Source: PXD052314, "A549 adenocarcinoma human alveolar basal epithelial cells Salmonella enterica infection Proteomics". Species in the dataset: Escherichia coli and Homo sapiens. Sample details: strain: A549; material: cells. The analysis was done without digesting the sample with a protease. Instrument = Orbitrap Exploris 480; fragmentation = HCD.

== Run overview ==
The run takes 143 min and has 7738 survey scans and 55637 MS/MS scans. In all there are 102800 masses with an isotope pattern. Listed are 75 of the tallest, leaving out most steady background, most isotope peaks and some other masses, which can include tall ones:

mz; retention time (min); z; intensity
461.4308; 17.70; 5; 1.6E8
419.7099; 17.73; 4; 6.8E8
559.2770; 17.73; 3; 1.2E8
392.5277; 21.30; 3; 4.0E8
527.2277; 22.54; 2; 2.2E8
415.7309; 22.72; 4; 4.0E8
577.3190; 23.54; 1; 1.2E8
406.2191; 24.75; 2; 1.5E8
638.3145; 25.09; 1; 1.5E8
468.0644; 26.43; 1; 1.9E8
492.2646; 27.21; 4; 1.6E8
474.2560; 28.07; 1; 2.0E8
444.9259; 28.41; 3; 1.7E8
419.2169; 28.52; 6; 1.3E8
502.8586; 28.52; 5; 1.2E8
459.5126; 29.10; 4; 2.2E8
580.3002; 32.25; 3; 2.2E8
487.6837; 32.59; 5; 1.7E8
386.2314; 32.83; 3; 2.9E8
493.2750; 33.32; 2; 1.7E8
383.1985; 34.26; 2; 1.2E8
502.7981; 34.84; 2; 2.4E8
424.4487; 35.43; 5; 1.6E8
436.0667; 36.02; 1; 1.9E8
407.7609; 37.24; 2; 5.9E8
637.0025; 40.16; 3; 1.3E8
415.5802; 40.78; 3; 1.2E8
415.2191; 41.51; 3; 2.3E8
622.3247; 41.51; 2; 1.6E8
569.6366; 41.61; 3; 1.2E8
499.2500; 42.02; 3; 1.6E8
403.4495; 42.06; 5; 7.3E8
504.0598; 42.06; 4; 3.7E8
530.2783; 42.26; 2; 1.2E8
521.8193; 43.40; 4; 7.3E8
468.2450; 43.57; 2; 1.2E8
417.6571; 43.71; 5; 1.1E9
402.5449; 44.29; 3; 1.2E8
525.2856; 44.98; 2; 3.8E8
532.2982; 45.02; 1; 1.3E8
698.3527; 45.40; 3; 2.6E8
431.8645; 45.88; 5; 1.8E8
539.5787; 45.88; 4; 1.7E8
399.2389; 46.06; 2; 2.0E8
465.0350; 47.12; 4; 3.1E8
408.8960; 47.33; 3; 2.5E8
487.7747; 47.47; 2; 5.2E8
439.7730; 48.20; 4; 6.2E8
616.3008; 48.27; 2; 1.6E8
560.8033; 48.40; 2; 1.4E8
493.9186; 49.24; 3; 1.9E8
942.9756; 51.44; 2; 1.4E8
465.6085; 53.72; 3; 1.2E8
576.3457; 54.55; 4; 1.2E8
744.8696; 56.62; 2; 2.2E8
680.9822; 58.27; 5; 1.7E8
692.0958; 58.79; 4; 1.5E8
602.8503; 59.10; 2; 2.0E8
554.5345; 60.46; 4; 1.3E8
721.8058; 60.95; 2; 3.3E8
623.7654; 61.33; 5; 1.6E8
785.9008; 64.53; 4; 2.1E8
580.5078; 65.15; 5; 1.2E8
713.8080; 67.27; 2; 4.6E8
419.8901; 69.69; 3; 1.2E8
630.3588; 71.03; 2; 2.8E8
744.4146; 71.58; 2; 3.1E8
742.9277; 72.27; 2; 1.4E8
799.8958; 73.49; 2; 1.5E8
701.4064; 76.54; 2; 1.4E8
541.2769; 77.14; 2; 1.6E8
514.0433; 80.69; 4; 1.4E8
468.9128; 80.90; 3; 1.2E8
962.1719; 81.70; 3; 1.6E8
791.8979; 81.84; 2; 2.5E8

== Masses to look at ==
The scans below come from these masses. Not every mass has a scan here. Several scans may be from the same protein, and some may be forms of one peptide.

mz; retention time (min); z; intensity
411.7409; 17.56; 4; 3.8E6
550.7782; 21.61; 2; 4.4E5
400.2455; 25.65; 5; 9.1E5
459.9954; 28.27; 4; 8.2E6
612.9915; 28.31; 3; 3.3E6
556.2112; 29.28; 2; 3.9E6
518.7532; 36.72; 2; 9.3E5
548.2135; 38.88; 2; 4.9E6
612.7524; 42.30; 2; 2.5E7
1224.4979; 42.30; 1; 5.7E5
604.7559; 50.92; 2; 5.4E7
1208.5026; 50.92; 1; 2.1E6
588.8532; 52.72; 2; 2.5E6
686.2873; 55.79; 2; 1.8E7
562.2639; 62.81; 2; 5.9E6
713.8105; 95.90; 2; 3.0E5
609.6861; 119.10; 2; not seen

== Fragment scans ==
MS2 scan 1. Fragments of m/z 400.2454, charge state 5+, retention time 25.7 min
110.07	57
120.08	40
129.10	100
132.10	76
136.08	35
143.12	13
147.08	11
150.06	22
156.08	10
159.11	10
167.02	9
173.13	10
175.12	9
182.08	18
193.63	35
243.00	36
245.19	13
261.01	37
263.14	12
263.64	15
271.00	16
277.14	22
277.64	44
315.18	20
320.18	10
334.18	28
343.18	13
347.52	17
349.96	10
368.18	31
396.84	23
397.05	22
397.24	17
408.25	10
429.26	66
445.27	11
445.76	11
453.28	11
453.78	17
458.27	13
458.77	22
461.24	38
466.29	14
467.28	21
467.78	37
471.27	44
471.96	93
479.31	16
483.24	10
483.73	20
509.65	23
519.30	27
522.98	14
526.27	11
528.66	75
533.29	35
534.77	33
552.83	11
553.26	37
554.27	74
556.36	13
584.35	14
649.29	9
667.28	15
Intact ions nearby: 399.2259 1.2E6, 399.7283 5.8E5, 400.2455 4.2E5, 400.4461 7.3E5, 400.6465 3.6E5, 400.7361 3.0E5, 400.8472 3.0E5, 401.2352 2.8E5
Assignment: unidentified

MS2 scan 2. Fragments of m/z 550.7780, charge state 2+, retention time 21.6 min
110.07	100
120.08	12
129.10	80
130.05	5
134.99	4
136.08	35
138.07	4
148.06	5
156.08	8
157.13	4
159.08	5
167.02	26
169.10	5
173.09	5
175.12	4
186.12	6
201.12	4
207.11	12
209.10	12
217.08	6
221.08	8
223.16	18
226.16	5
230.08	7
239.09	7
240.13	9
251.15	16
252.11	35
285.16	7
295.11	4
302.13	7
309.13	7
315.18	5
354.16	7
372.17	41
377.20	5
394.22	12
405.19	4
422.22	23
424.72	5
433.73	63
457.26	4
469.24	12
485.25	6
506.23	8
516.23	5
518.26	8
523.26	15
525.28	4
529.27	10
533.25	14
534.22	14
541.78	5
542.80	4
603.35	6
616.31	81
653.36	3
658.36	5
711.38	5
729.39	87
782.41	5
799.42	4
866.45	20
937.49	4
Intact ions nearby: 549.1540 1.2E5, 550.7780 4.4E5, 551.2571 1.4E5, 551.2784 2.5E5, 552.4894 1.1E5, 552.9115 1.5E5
Assignment: none found

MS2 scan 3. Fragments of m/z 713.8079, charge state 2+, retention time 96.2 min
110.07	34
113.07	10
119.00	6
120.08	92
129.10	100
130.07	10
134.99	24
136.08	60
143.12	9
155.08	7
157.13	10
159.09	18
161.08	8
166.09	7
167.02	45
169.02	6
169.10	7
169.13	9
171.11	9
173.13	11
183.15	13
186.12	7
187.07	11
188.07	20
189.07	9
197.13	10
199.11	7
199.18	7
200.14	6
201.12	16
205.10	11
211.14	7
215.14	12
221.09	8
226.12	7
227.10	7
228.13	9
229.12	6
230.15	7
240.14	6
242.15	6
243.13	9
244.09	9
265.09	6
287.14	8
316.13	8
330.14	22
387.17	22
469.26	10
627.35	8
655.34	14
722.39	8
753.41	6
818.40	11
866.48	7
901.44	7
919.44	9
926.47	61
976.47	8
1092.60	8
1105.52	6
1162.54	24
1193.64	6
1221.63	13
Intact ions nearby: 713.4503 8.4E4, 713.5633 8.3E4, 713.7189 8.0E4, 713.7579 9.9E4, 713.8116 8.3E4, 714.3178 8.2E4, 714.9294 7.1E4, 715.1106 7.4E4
Assignment: AFLHWYTGEGMD
Match confidence: near certain, 99%
From: Tubulin beta chain (TUBB, P07437) (or a close relative)
Fragment matches: 110.07 -> immonium H, 120.08 -> immonium F, 136.08 -> immonium Y, 159.09 -> immonium W, 244.09 -> int(GEG), 265.09 -> y2, 469.26 -> b4, 655.34 -> b5, 818.40 -> b6, 901.44 -> b7-H2O, 919.44 -> b7, 976.47 -> b8, 1105.52 -> b9, 1162.54 -> b10

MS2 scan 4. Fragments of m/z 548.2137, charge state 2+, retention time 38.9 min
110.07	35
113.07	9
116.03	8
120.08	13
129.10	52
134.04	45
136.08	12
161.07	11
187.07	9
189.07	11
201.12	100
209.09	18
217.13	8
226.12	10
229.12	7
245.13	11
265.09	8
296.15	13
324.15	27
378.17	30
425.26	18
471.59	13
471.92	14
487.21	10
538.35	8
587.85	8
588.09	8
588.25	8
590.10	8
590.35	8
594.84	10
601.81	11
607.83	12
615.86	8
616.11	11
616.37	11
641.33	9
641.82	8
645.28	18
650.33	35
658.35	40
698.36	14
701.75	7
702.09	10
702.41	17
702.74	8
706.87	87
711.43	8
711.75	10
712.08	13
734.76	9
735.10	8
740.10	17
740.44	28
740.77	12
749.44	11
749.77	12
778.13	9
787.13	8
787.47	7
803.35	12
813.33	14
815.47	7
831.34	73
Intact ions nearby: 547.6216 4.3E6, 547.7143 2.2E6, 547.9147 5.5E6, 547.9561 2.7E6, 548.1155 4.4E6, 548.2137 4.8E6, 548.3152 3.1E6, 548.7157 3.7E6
Against scan 3, the neutral mass is about 331.19 Da lighter. The peaks in common include that scan's y2. Shifted by that mass: scan 3's b5 to 324.15 (b2 here), b6 to 487.21 (b3 here), b8 to 645.28 (b5 here), b10 to 831.34 (b7 here).
Assignment: HWYTGEGMD
Match confidence: near certain, 99%
From: Tubulin beta chain (TUBB, P07437) (or a close relative)
Fragment matches: 110.07 -> immonium H, 116.03 -> y1-H2O, 134.04 -> y1, 136.08 -> immonium Y, 265.09 -> y2, 296.15 -> a2, 324.15 -> b2, 487.21 -> b3, 645.28 -> b5, 803.35 -> a7, 813.33 -> b7-H2O, 831.34 -> b7

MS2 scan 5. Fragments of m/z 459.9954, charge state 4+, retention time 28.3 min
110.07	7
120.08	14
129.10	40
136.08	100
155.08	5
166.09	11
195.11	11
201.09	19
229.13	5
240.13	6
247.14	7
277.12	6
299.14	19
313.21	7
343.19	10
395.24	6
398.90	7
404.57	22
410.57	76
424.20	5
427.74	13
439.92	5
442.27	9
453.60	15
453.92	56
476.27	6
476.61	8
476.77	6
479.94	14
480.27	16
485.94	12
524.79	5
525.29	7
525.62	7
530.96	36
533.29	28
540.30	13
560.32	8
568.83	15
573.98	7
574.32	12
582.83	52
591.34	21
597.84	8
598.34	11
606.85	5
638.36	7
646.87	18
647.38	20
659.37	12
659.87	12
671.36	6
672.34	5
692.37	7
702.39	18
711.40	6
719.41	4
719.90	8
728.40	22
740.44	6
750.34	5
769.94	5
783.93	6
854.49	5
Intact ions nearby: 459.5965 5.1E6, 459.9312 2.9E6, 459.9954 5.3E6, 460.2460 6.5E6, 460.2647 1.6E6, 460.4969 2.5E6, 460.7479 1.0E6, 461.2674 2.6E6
Assignment: [+42.0106]-AVRKKDGGPNVKYYEA
Match confidence: near certain, 98%
From: SWI/SNF complex subunit SMARCC2 (SMARCC2, Q8TAQ2)
Fragment matches: 136.08 -> immonium Y, 195.11 -> b2-H2O, 201.09 -> y2-H2O, 313.21 -> b5++, 427.74 -> b8++, 476.27 -> b9++, 476.77 -> b9++ isotope, 485.94 -> b13+++, 524.79 -> b10-NH3++, 533.29 -> b10++, 540.30 -> b14+++, 574.32 -> b11-NH3++, 582.83 -> b11++, 638.36 -> b12-NH3++, 646.87 -> b12++, 647.38 -> b12++ isotope, 719.41 -> b13-H2O++, 719.90 -> b13-NH3++, 728.40 -> b13++, 740.44 -> b6, 854.49 -> b8

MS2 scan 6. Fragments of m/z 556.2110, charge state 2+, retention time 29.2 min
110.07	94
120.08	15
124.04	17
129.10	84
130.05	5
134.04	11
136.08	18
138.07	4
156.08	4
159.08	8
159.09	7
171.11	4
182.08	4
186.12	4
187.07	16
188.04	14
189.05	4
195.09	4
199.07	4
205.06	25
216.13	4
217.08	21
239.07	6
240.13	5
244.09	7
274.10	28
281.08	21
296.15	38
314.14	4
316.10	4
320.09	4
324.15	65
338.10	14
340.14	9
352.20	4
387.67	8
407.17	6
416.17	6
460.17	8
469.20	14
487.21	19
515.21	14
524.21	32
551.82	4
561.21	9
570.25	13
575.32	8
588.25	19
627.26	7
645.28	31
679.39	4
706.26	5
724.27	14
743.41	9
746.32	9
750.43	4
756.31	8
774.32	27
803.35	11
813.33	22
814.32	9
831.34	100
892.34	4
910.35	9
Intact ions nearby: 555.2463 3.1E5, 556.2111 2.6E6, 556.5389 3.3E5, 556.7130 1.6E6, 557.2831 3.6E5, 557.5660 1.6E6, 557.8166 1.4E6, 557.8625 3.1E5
Compared with scan 4, the neutral mass is about 15.99 Da heavier. Shared peaks include that scan's b2, b3, b5, b7 and y1. Moved by the same mass: scan 4's y2 to 281.08.
Assignment: HWYTGEGM[+15.9949]D
Match confidence: near certain, 99%
From: Tubulin beta chain (TUBB, P07437) (or a close relative)
Fragment matches: 110.07 -> immonium H, 134.04 -> y1, 136.08 -> immonium Y, 159.08 -> int(TG), 159.09 -> immonium W, 187.07 -> int(GE), 205.06 -> int(GM[+15.9949]), 217.08 -> y2-CH4SO, 244.09 -> int(GEG), 274.10 -> y3-CH4SO, 281.08 -> y2, 296.15 -> a2, 314.14 -> b5-H2O++, 320.09 -> y3-H2O, 324.15 -> b2, 338.10 -> y3, 387.67 -> b6++, 407.17 -> b7-H2O++, 416.17 -> b7++, 460.17 -> y5-CH4SO, 469.20 -> b3-H2O, 487.21 -> b3, 524.21 -> p-CH4SO++, 561.21 -> y6-CH4SO, 570.25 -> b4-H2O, 588.25 -> b4, 627.26 -> b5-H2O, 645.28 -> b5, 724.27 -> y7-CH4SO, 746.32 -> a6, 756.31 -> b6-H2O, 774.32 -> b6, 803.35 -> a7, 813.33 -> b7-H2O, 831.34 -> b7, 910.35 -> y8-CH4SO

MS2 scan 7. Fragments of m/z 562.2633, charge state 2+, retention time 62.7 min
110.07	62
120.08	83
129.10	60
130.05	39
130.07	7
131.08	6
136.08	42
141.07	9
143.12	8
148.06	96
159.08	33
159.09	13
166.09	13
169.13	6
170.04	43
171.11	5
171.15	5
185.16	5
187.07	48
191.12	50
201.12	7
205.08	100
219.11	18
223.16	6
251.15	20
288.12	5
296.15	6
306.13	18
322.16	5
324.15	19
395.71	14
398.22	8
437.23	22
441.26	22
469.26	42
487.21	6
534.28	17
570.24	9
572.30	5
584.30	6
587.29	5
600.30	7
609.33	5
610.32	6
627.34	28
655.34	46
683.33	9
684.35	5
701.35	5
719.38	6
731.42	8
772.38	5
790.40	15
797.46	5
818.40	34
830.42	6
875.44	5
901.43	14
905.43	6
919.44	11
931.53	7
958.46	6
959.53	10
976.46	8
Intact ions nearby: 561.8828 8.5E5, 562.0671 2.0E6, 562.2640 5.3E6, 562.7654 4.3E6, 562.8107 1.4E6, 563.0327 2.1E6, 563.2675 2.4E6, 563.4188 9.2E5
Compared with scan 3, this peptide measures about 303.09 Da lighter. The peaks in common include scan 3's b4, b5, b6, b7 and b8.
Assignment: AFLHWYTGE
Match confidence: near certain, 99%
From: Tubulin beta chain (TUBB, P07437) (or a close relative)
Fragment matches: 110.07 -> immonium H, 120.08 -> immonium F, 130.05 -> y1-H2O, 131.08 -> int(TG-CO), 136.08 -> immonium Y, 141.07 -> int(TG-H2O), 148.06 -> y1, 159.08 -> int(TG), 159.09 -> immonium W, 187.07 -> y2-H2O, 191.12 -> a2, 205.08 -> y2, 219.11 -> b2, 223.16 -> int(LH-CO), 251.15 -> int(LH), 288.12 -> y3-H2O, 296.15 -> int(HW-CO), 306.13 -> y3, 324.15 -> int(HW), 398.22 -> int(FLH), 437.23 -> int(LHW), 441.26 -> a4, 469.26 -> b4, 487.21 -> int(HWY), 627.34 -> a5, 655.34 -> b5, 790.40 -> a6, 818.40 -> b6, 901.43 -> b7-H2O, 919.44 -> b7, 958.46 -> b8-H2O, 976.46 -> b8

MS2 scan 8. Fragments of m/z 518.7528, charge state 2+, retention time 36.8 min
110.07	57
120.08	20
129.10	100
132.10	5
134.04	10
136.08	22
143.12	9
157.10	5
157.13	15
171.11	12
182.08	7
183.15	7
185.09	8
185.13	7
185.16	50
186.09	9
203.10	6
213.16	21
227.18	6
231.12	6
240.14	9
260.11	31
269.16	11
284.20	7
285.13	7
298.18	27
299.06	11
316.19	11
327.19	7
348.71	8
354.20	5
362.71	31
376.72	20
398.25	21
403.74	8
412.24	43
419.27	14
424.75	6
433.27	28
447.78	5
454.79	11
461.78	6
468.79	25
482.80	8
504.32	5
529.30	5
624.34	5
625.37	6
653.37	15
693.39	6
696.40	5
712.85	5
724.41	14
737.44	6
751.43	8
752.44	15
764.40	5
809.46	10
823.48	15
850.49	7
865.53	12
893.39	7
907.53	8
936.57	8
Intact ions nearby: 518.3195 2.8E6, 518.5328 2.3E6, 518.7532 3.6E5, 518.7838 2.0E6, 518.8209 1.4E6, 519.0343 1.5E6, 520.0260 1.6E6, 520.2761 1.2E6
Assignment: no confident match

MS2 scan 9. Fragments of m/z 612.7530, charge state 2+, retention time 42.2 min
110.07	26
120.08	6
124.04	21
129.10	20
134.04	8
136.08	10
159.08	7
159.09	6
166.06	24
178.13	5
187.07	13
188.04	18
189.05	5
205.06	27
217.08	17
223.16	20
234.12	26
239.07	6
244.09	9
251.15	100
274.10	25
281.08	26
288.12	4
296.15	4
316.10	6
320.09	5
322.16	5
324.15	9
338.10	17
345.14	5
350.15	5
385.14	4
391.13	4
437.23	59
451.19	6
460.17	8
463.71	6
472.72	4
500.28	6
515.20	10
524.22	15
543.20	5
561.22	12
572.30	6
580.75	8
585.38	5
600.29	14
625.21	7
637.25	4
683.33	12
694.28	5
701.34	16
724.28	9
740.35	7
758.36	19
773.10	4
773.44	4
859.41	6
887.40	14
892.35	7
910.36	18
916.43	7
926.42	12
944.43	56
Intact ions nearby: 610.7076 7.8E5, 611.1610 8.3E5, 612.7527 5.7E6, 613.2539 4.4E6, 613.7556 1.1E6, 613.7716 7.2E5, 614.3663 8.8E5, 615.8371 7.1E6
Against scan 6, the neutral mass is about 113.08 Da heavier. The peaks in common include that scan's y1, y2 and y3. Shifted by that mass: scan 6's b2 to 437.23 (b3 here), b3 to 600.29 (b4 here), b4 to 701.34 (b5 here), b5 to 758.36 (b6 here), b6 to 887.40 (b7 here).
Assignment: LHWYTGEGM[+15.9949]D
Match confidence: near certain, 99%
From: Tubulin beta chain (TUBB, P07437) (or a close relative)
Fragment matches: 110.07 -> immonium H, 134.04 -> y1, 136.08 -> immonium Y, 159.08 -> int(TG), 159.09 -> immonium W, 187.07 -> int(GE), 205.06 -> int(GM[+15.9949]), 217.08 -> y2-CH4SO, 223.16 -> a2, 244.09 -> int(GEG), 251.15 -> b2, 274.10 -> y3-CH4SO, 281.08 -> y2, 288.12 -> int(TGE), 296.15 -> int(HW-CO), 320.09 -> y3-H2O, 322.16 -> int(WY-CO), 324.15 -> int(HW), 338.10 -> y3, 345.14 -> int(TGEG), 350.15 -> int(WY), 391.13 -> int(GEGM[+15.9949]), 437.23 -> b3, 451.19 -> int(WYT), 460.17 -> y5-CH4SO, 463.71 -> b8-H2O++, 472.72 -> b8++, 561.22 -> y6-CH4SO, 600.29 -> b4, 625.21 -> y6, 683.33 -> b5-H2O, 701.34 -> b5, 724.28 -> y7-CH4SO, 740.35 -> b6-H2O, 758.36 -> b6, 859.41 -> a7, 887.40 -> b7, 910.36 -> y8-CH4SO, 916.43 -> a8, 926.42 -> b8-H2O, 944.43 -> b8

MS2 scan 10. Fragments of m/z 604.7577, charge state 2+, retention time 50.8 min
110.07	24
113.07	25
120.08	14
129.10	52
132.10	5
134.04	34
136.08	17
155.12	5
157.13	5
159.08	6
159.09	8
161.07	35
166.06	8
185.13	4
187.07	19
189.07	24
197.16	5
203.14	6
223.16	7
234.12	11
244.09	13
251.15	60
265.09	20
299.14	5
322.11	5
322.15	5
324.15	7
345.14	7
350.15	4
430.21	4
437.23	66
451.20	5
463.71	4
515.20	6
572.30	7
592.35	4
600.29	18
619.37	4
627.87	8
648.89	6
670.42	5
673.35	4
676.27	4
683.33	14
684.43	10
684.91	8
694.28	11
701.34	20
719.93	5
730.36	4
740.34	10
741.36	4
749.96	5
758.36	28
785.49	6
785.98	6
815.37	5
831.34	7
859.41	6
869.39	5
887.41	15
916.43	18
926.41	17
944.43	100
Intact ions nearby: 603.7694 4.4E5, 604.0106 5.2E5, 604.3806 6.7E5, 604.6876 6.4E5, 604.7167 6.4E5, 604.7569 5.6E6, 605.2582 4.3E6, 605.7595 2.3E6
Compared with scan 9, this peptide measures about 15.99 Da lighter. Recurring here: scan 9's b2, b3, b4, b5, b6, b7, b8 and y1. Moved by the same mass: scan 9's y2 to 265.09, y3 to 322.11.
Assignment: LHWYTGEGMD
Match confidence: near certain, 99%
From: Tubulin beta chain (TUBB, P07437) (or a close relative)
Fragment matches: 110.07 -> immonium H, 134.04 -> y1, 136.08 -> immonium Y, 159.08 -> int(TG), 159.09 -> immonium W, 161.07 -> int(GM-CO), 187.07 -> int(GE), 189.07 -> int(GM), 223.16 -> a2, 244.09 -> int(GEG), 251.15 -> b2, 265.09 -> y2, 322.11 -> y3, 322.15 -> int(WY-CO), 324.15 -> int(HW), 345.14 -> int(TGEG), 350.15 -> int(WY), 437.23 -> b3, 451.20 -> int(WYT), 463.71 -> b8-H2O++, 572.30 -> a4, 600.29 -> b4, 673.35 -> a5, 683.33 -> b5-H2O, 701.34 -> b5, 758.36 -> b6, 859.41 -> a7, 887.41 -> b7, 916.43 -> a8, 926.41 -> b8-H2O, 944.43 -> b8

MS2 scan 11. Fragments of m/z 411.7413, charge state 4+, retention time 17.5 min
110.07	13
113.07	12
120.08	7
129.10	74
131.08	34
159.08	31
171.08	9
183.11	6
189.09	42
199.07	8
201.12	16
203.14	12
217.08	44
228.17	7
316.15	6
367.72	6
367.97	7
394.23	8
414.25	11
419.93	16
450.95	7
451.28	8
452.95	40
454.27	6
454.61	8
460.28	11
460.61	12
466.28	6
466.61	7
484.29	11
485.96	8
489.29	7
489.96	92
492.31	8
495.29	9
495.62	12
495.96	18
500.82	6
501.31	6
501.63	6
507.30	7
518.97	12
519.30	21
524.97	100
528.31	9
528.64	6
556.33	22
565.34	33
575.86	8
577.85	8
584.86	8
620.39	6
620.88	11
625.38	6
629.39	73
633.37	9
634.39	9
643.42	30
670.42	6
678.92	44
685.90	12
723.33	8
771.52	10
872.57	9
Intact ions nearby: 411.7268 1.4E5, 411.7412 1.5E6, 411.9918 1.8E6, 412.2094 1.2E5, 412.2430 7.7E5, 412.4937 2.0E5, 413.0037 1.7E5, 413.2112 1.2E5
Assignment: no peptide assigned

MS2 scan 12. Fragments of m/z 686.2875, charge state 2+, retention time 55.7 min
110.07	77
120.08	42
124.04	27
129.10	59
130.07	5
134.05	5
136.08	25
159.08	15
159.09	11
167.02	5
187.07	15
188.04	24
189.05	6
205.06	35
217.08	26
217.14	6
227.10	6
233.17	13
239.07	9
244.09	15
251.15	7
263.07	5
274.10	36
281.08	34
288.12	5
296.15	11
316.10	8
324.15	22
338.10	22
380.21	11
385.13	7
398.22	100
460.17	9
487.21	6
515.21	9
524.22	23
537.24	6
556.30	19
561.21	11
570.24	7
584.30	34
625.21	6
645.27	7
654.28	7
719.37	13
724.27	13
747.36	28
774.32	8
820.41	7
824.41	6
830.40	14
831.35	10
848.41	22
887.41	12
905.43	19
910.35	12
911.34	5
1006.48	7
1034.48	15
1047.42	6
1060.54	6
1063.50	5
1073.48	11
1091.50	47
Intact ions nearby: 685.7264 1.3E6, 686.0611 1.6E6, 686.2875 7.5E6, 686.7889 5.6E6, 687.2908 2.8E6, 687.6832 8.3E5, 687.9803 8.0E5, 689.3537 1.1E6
Relative to scan 9, this peptide measures about 147.07 Da heavier. Shared peaks include scan 9's y1, y2, y3 and y6. Shifted by that mass: scan 9's b2 to 398.22 (b3 here), b3 to 584.30 (b4 here), b4 to 747.36 (b5 here), b5 to 848.41 (b6 here), b6 to 905.43 (b7 here).
Assignment: FLHWYTGEGM[+15.9949]D
Match confidence: near certain, 99%
From: Tubulin beta chain (TUBB, P07437) (or a close relative)
Fragment matches: 110.07 -> immonium H, 120.08 -> immonium F, 134.05 -> y1, 136.08 -> immonium Y, 159.08 -> int(TG), 159.09 -> immonium W, 187.07 -> int(GE), 205.06 -> int(GM[+15.9949]), 217.08 -> y2-CH4SO, 233.17 -> a2, 244.09 -> int(GEG), 251.15 -> int(LH), 263.07 -> y2-H2O, 274.10 -> y3-CH4SO, 281.08 -> y2, 288.12 -> int(TGE), 296.15 -> int(HW-CO), 324.15 -> int(HW), 338.10 -> y3, 380.21 -> b3-H2O, 398.22 -> b3, 460.17 -> y5-CH4SO, 487.21 -> int(HWY), 537.24 -> b9-H2O++, 556.30 -> a4, 584.30 -> b4, 625.21 -> y6, 719.37 -> a5, 747.36 -> b5, 820.41 -> a6, 830.40 -> b6-H2O, 848.41 -> b6, 905.43 -> b7, 1006.48 -> a8, 1034.48 -> b8, 1047.42 -> y9-CH4SO, 1063.50 -> a9, 1073.48 -> b9-H2O, 1091.50 -> b9

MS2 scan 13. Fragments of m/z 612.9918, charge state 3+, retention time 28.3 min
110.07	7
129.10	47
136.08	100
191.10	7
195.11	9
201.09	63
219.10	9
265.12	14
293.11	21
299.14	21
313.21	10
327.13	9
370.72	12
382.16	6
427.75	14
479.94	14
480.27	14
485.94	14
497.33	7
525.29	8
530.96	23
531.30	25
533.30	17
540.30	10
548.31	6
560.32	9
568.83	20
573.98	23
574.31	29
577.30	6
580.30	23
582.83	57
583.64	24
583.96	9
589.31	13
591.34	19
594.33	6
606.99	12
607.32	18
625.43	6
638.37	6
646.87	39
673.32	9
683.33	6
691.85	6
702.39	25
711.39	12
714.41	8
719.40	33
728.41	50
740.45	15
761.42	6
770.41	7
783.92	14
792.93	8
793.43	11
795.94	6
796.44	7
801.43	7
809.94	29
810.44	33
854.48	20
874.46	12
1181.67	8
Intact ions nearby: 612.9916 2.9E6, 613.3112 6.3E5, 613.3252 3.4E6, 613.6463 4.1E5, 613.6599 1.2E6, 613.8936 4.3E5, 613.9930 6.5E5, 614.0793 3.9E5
Same neutral mass as scan 5, at another charge and at about the same time. Shared peaks include scan 5's b5++, b6, b8, b8++, b10++, b11++, b12++ and b13++.
Assignment: [+42.0106]-AVRKKDGGPNVKYYEA
Match confidence: near certain, 99%
From: SWI/SNF complex subunit SMARCC2 (SMARCC2, Q8TAQ2)
Fragment matches: 136.08 -> immonium Y, 195.11 -> b2-H2O, 201.09 -> y2-H2O, 219.10 -> y2, 265.12 -> int(YE-CO), 293.11 -> int(YE), 299.14 -> int(YY-CO), 313.21 -> b5++, 327.13 -> int(YY), 370.72 -> b6++, 382.16 -> y3, 427.75 -> b8++, 497.33 -> b4, 533.30 -> b10++, 574.31 -> b11-NH3++, 582.83 -> b11++, 606.99 -> p-H2O+++, 607.32 -> p-NH3+++, 638.37 -> b12-NH3++, 646.87 -> b12++, 673.32 -> y5, 719.40 -> b13-H2O++, 728.41 -> b13++, 740.45 -> b6, 801.43 -> b14-NH3++, 809.94 -> b14++, 810.44 -> b14++ isotope, 854.48 -> b8, 874.46 -> b15++

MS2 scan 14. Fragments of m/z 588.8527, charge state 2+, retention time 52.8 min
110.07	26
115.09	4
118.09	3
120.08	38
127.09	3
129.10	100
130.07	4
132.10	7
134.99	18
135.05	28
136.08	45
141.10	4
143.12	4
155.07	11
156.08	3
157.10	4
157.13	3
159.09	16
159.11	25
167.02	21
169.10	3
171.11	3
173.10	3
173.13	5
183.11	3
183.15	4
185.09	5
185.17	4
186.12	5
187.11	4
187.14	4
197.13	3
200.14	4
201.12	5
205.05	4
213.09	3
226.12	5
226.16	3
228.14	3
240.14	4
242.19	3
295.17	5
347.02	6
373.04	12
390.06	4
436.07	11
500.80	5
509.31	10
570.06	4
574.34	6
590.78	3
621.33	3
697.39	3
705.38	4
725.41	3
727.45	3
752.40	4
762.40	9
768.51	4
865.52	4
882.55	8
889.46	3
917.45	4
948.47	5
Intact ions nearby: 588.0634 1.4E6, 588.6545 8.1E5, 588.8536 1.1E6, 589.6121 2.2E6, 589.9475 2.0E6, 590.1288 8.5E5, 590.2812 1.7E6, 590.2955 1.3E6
Assignment: no reliable match

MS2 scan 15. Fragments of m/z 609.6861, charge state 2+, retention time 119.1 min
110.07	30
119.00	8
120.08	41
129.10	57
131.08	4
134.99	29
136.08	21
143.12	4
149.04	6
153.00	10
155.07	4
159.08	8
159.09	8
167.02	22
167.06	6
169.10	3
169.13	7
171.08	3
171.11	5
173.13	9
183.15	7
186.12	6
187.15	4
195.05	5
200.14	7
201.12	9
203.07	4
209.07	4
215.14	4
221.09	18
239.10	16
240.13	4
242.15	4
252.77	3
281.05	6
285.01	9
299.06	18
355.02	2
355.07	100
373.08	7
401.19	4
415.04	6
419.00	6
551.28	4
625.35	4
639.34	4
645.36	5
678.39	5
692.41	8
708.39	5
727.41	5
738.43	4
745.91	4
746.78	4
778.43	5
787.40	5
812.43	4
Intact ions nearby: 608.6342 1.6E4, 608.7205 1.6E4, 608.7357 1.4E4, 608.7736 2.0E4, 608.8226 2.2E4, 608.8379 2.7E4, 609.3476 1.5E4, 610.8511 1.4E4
Assignment: unidentified

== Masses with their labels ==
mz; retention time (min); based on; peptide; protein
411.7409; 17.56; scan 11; unknown; -
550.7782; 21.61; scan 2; unknown; -
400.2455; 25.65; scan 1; unknown; -
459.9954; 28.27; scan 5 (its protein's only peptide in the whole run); [+42.0106]-AVRKKDGGPNVKYYEA; SMARCC2 (rests on one peptide)
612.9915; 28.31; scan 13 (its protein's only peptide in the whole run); [+42.0106]-AVRKKDGGPNVKYYEA; SMARCC2 (rests on one peptide)
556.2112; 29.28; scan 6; HWYTGEGM[+15.9949]D; TUBB (or a close relative)
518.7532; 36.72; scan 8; unknown; -
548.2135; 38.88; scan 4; HWYTGEGMD; TUBB (or a close relative)
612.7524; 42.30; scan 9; LHWYTGEGM[+15.9949]D; TUBB (or a close relative)
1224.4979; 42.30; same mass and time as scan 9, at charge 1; LHWYTGEGM[+15.9949]D; TUBB (or a close relative)
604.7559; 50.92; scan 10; LHWYTGEGMD; TUBB (or a close relative)
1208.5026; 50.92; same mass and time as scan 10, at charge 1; LHWYTGEGMD; TUBB (or a close relative)
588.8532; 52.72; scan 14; unknown; -
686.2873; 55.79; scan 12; FLHWYTGEGM[+15.9949]D; TUBB (or a close relative)
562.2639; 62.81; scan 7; AFLHWYTGE; TUBB (or a close relative)
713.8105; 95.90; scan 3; AFLHWYTGEGMD; TUBB (or a close relative)
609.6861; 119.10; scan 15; unknown; -

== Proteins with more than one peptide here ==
- Scans 3, 4, 6, 7, 9, 10 and 12: 5 peptides of Tubulin beta chain (TUBB, P07437). These scans cover residues 393-404 of its 444 residues. Each could also come from a close relative.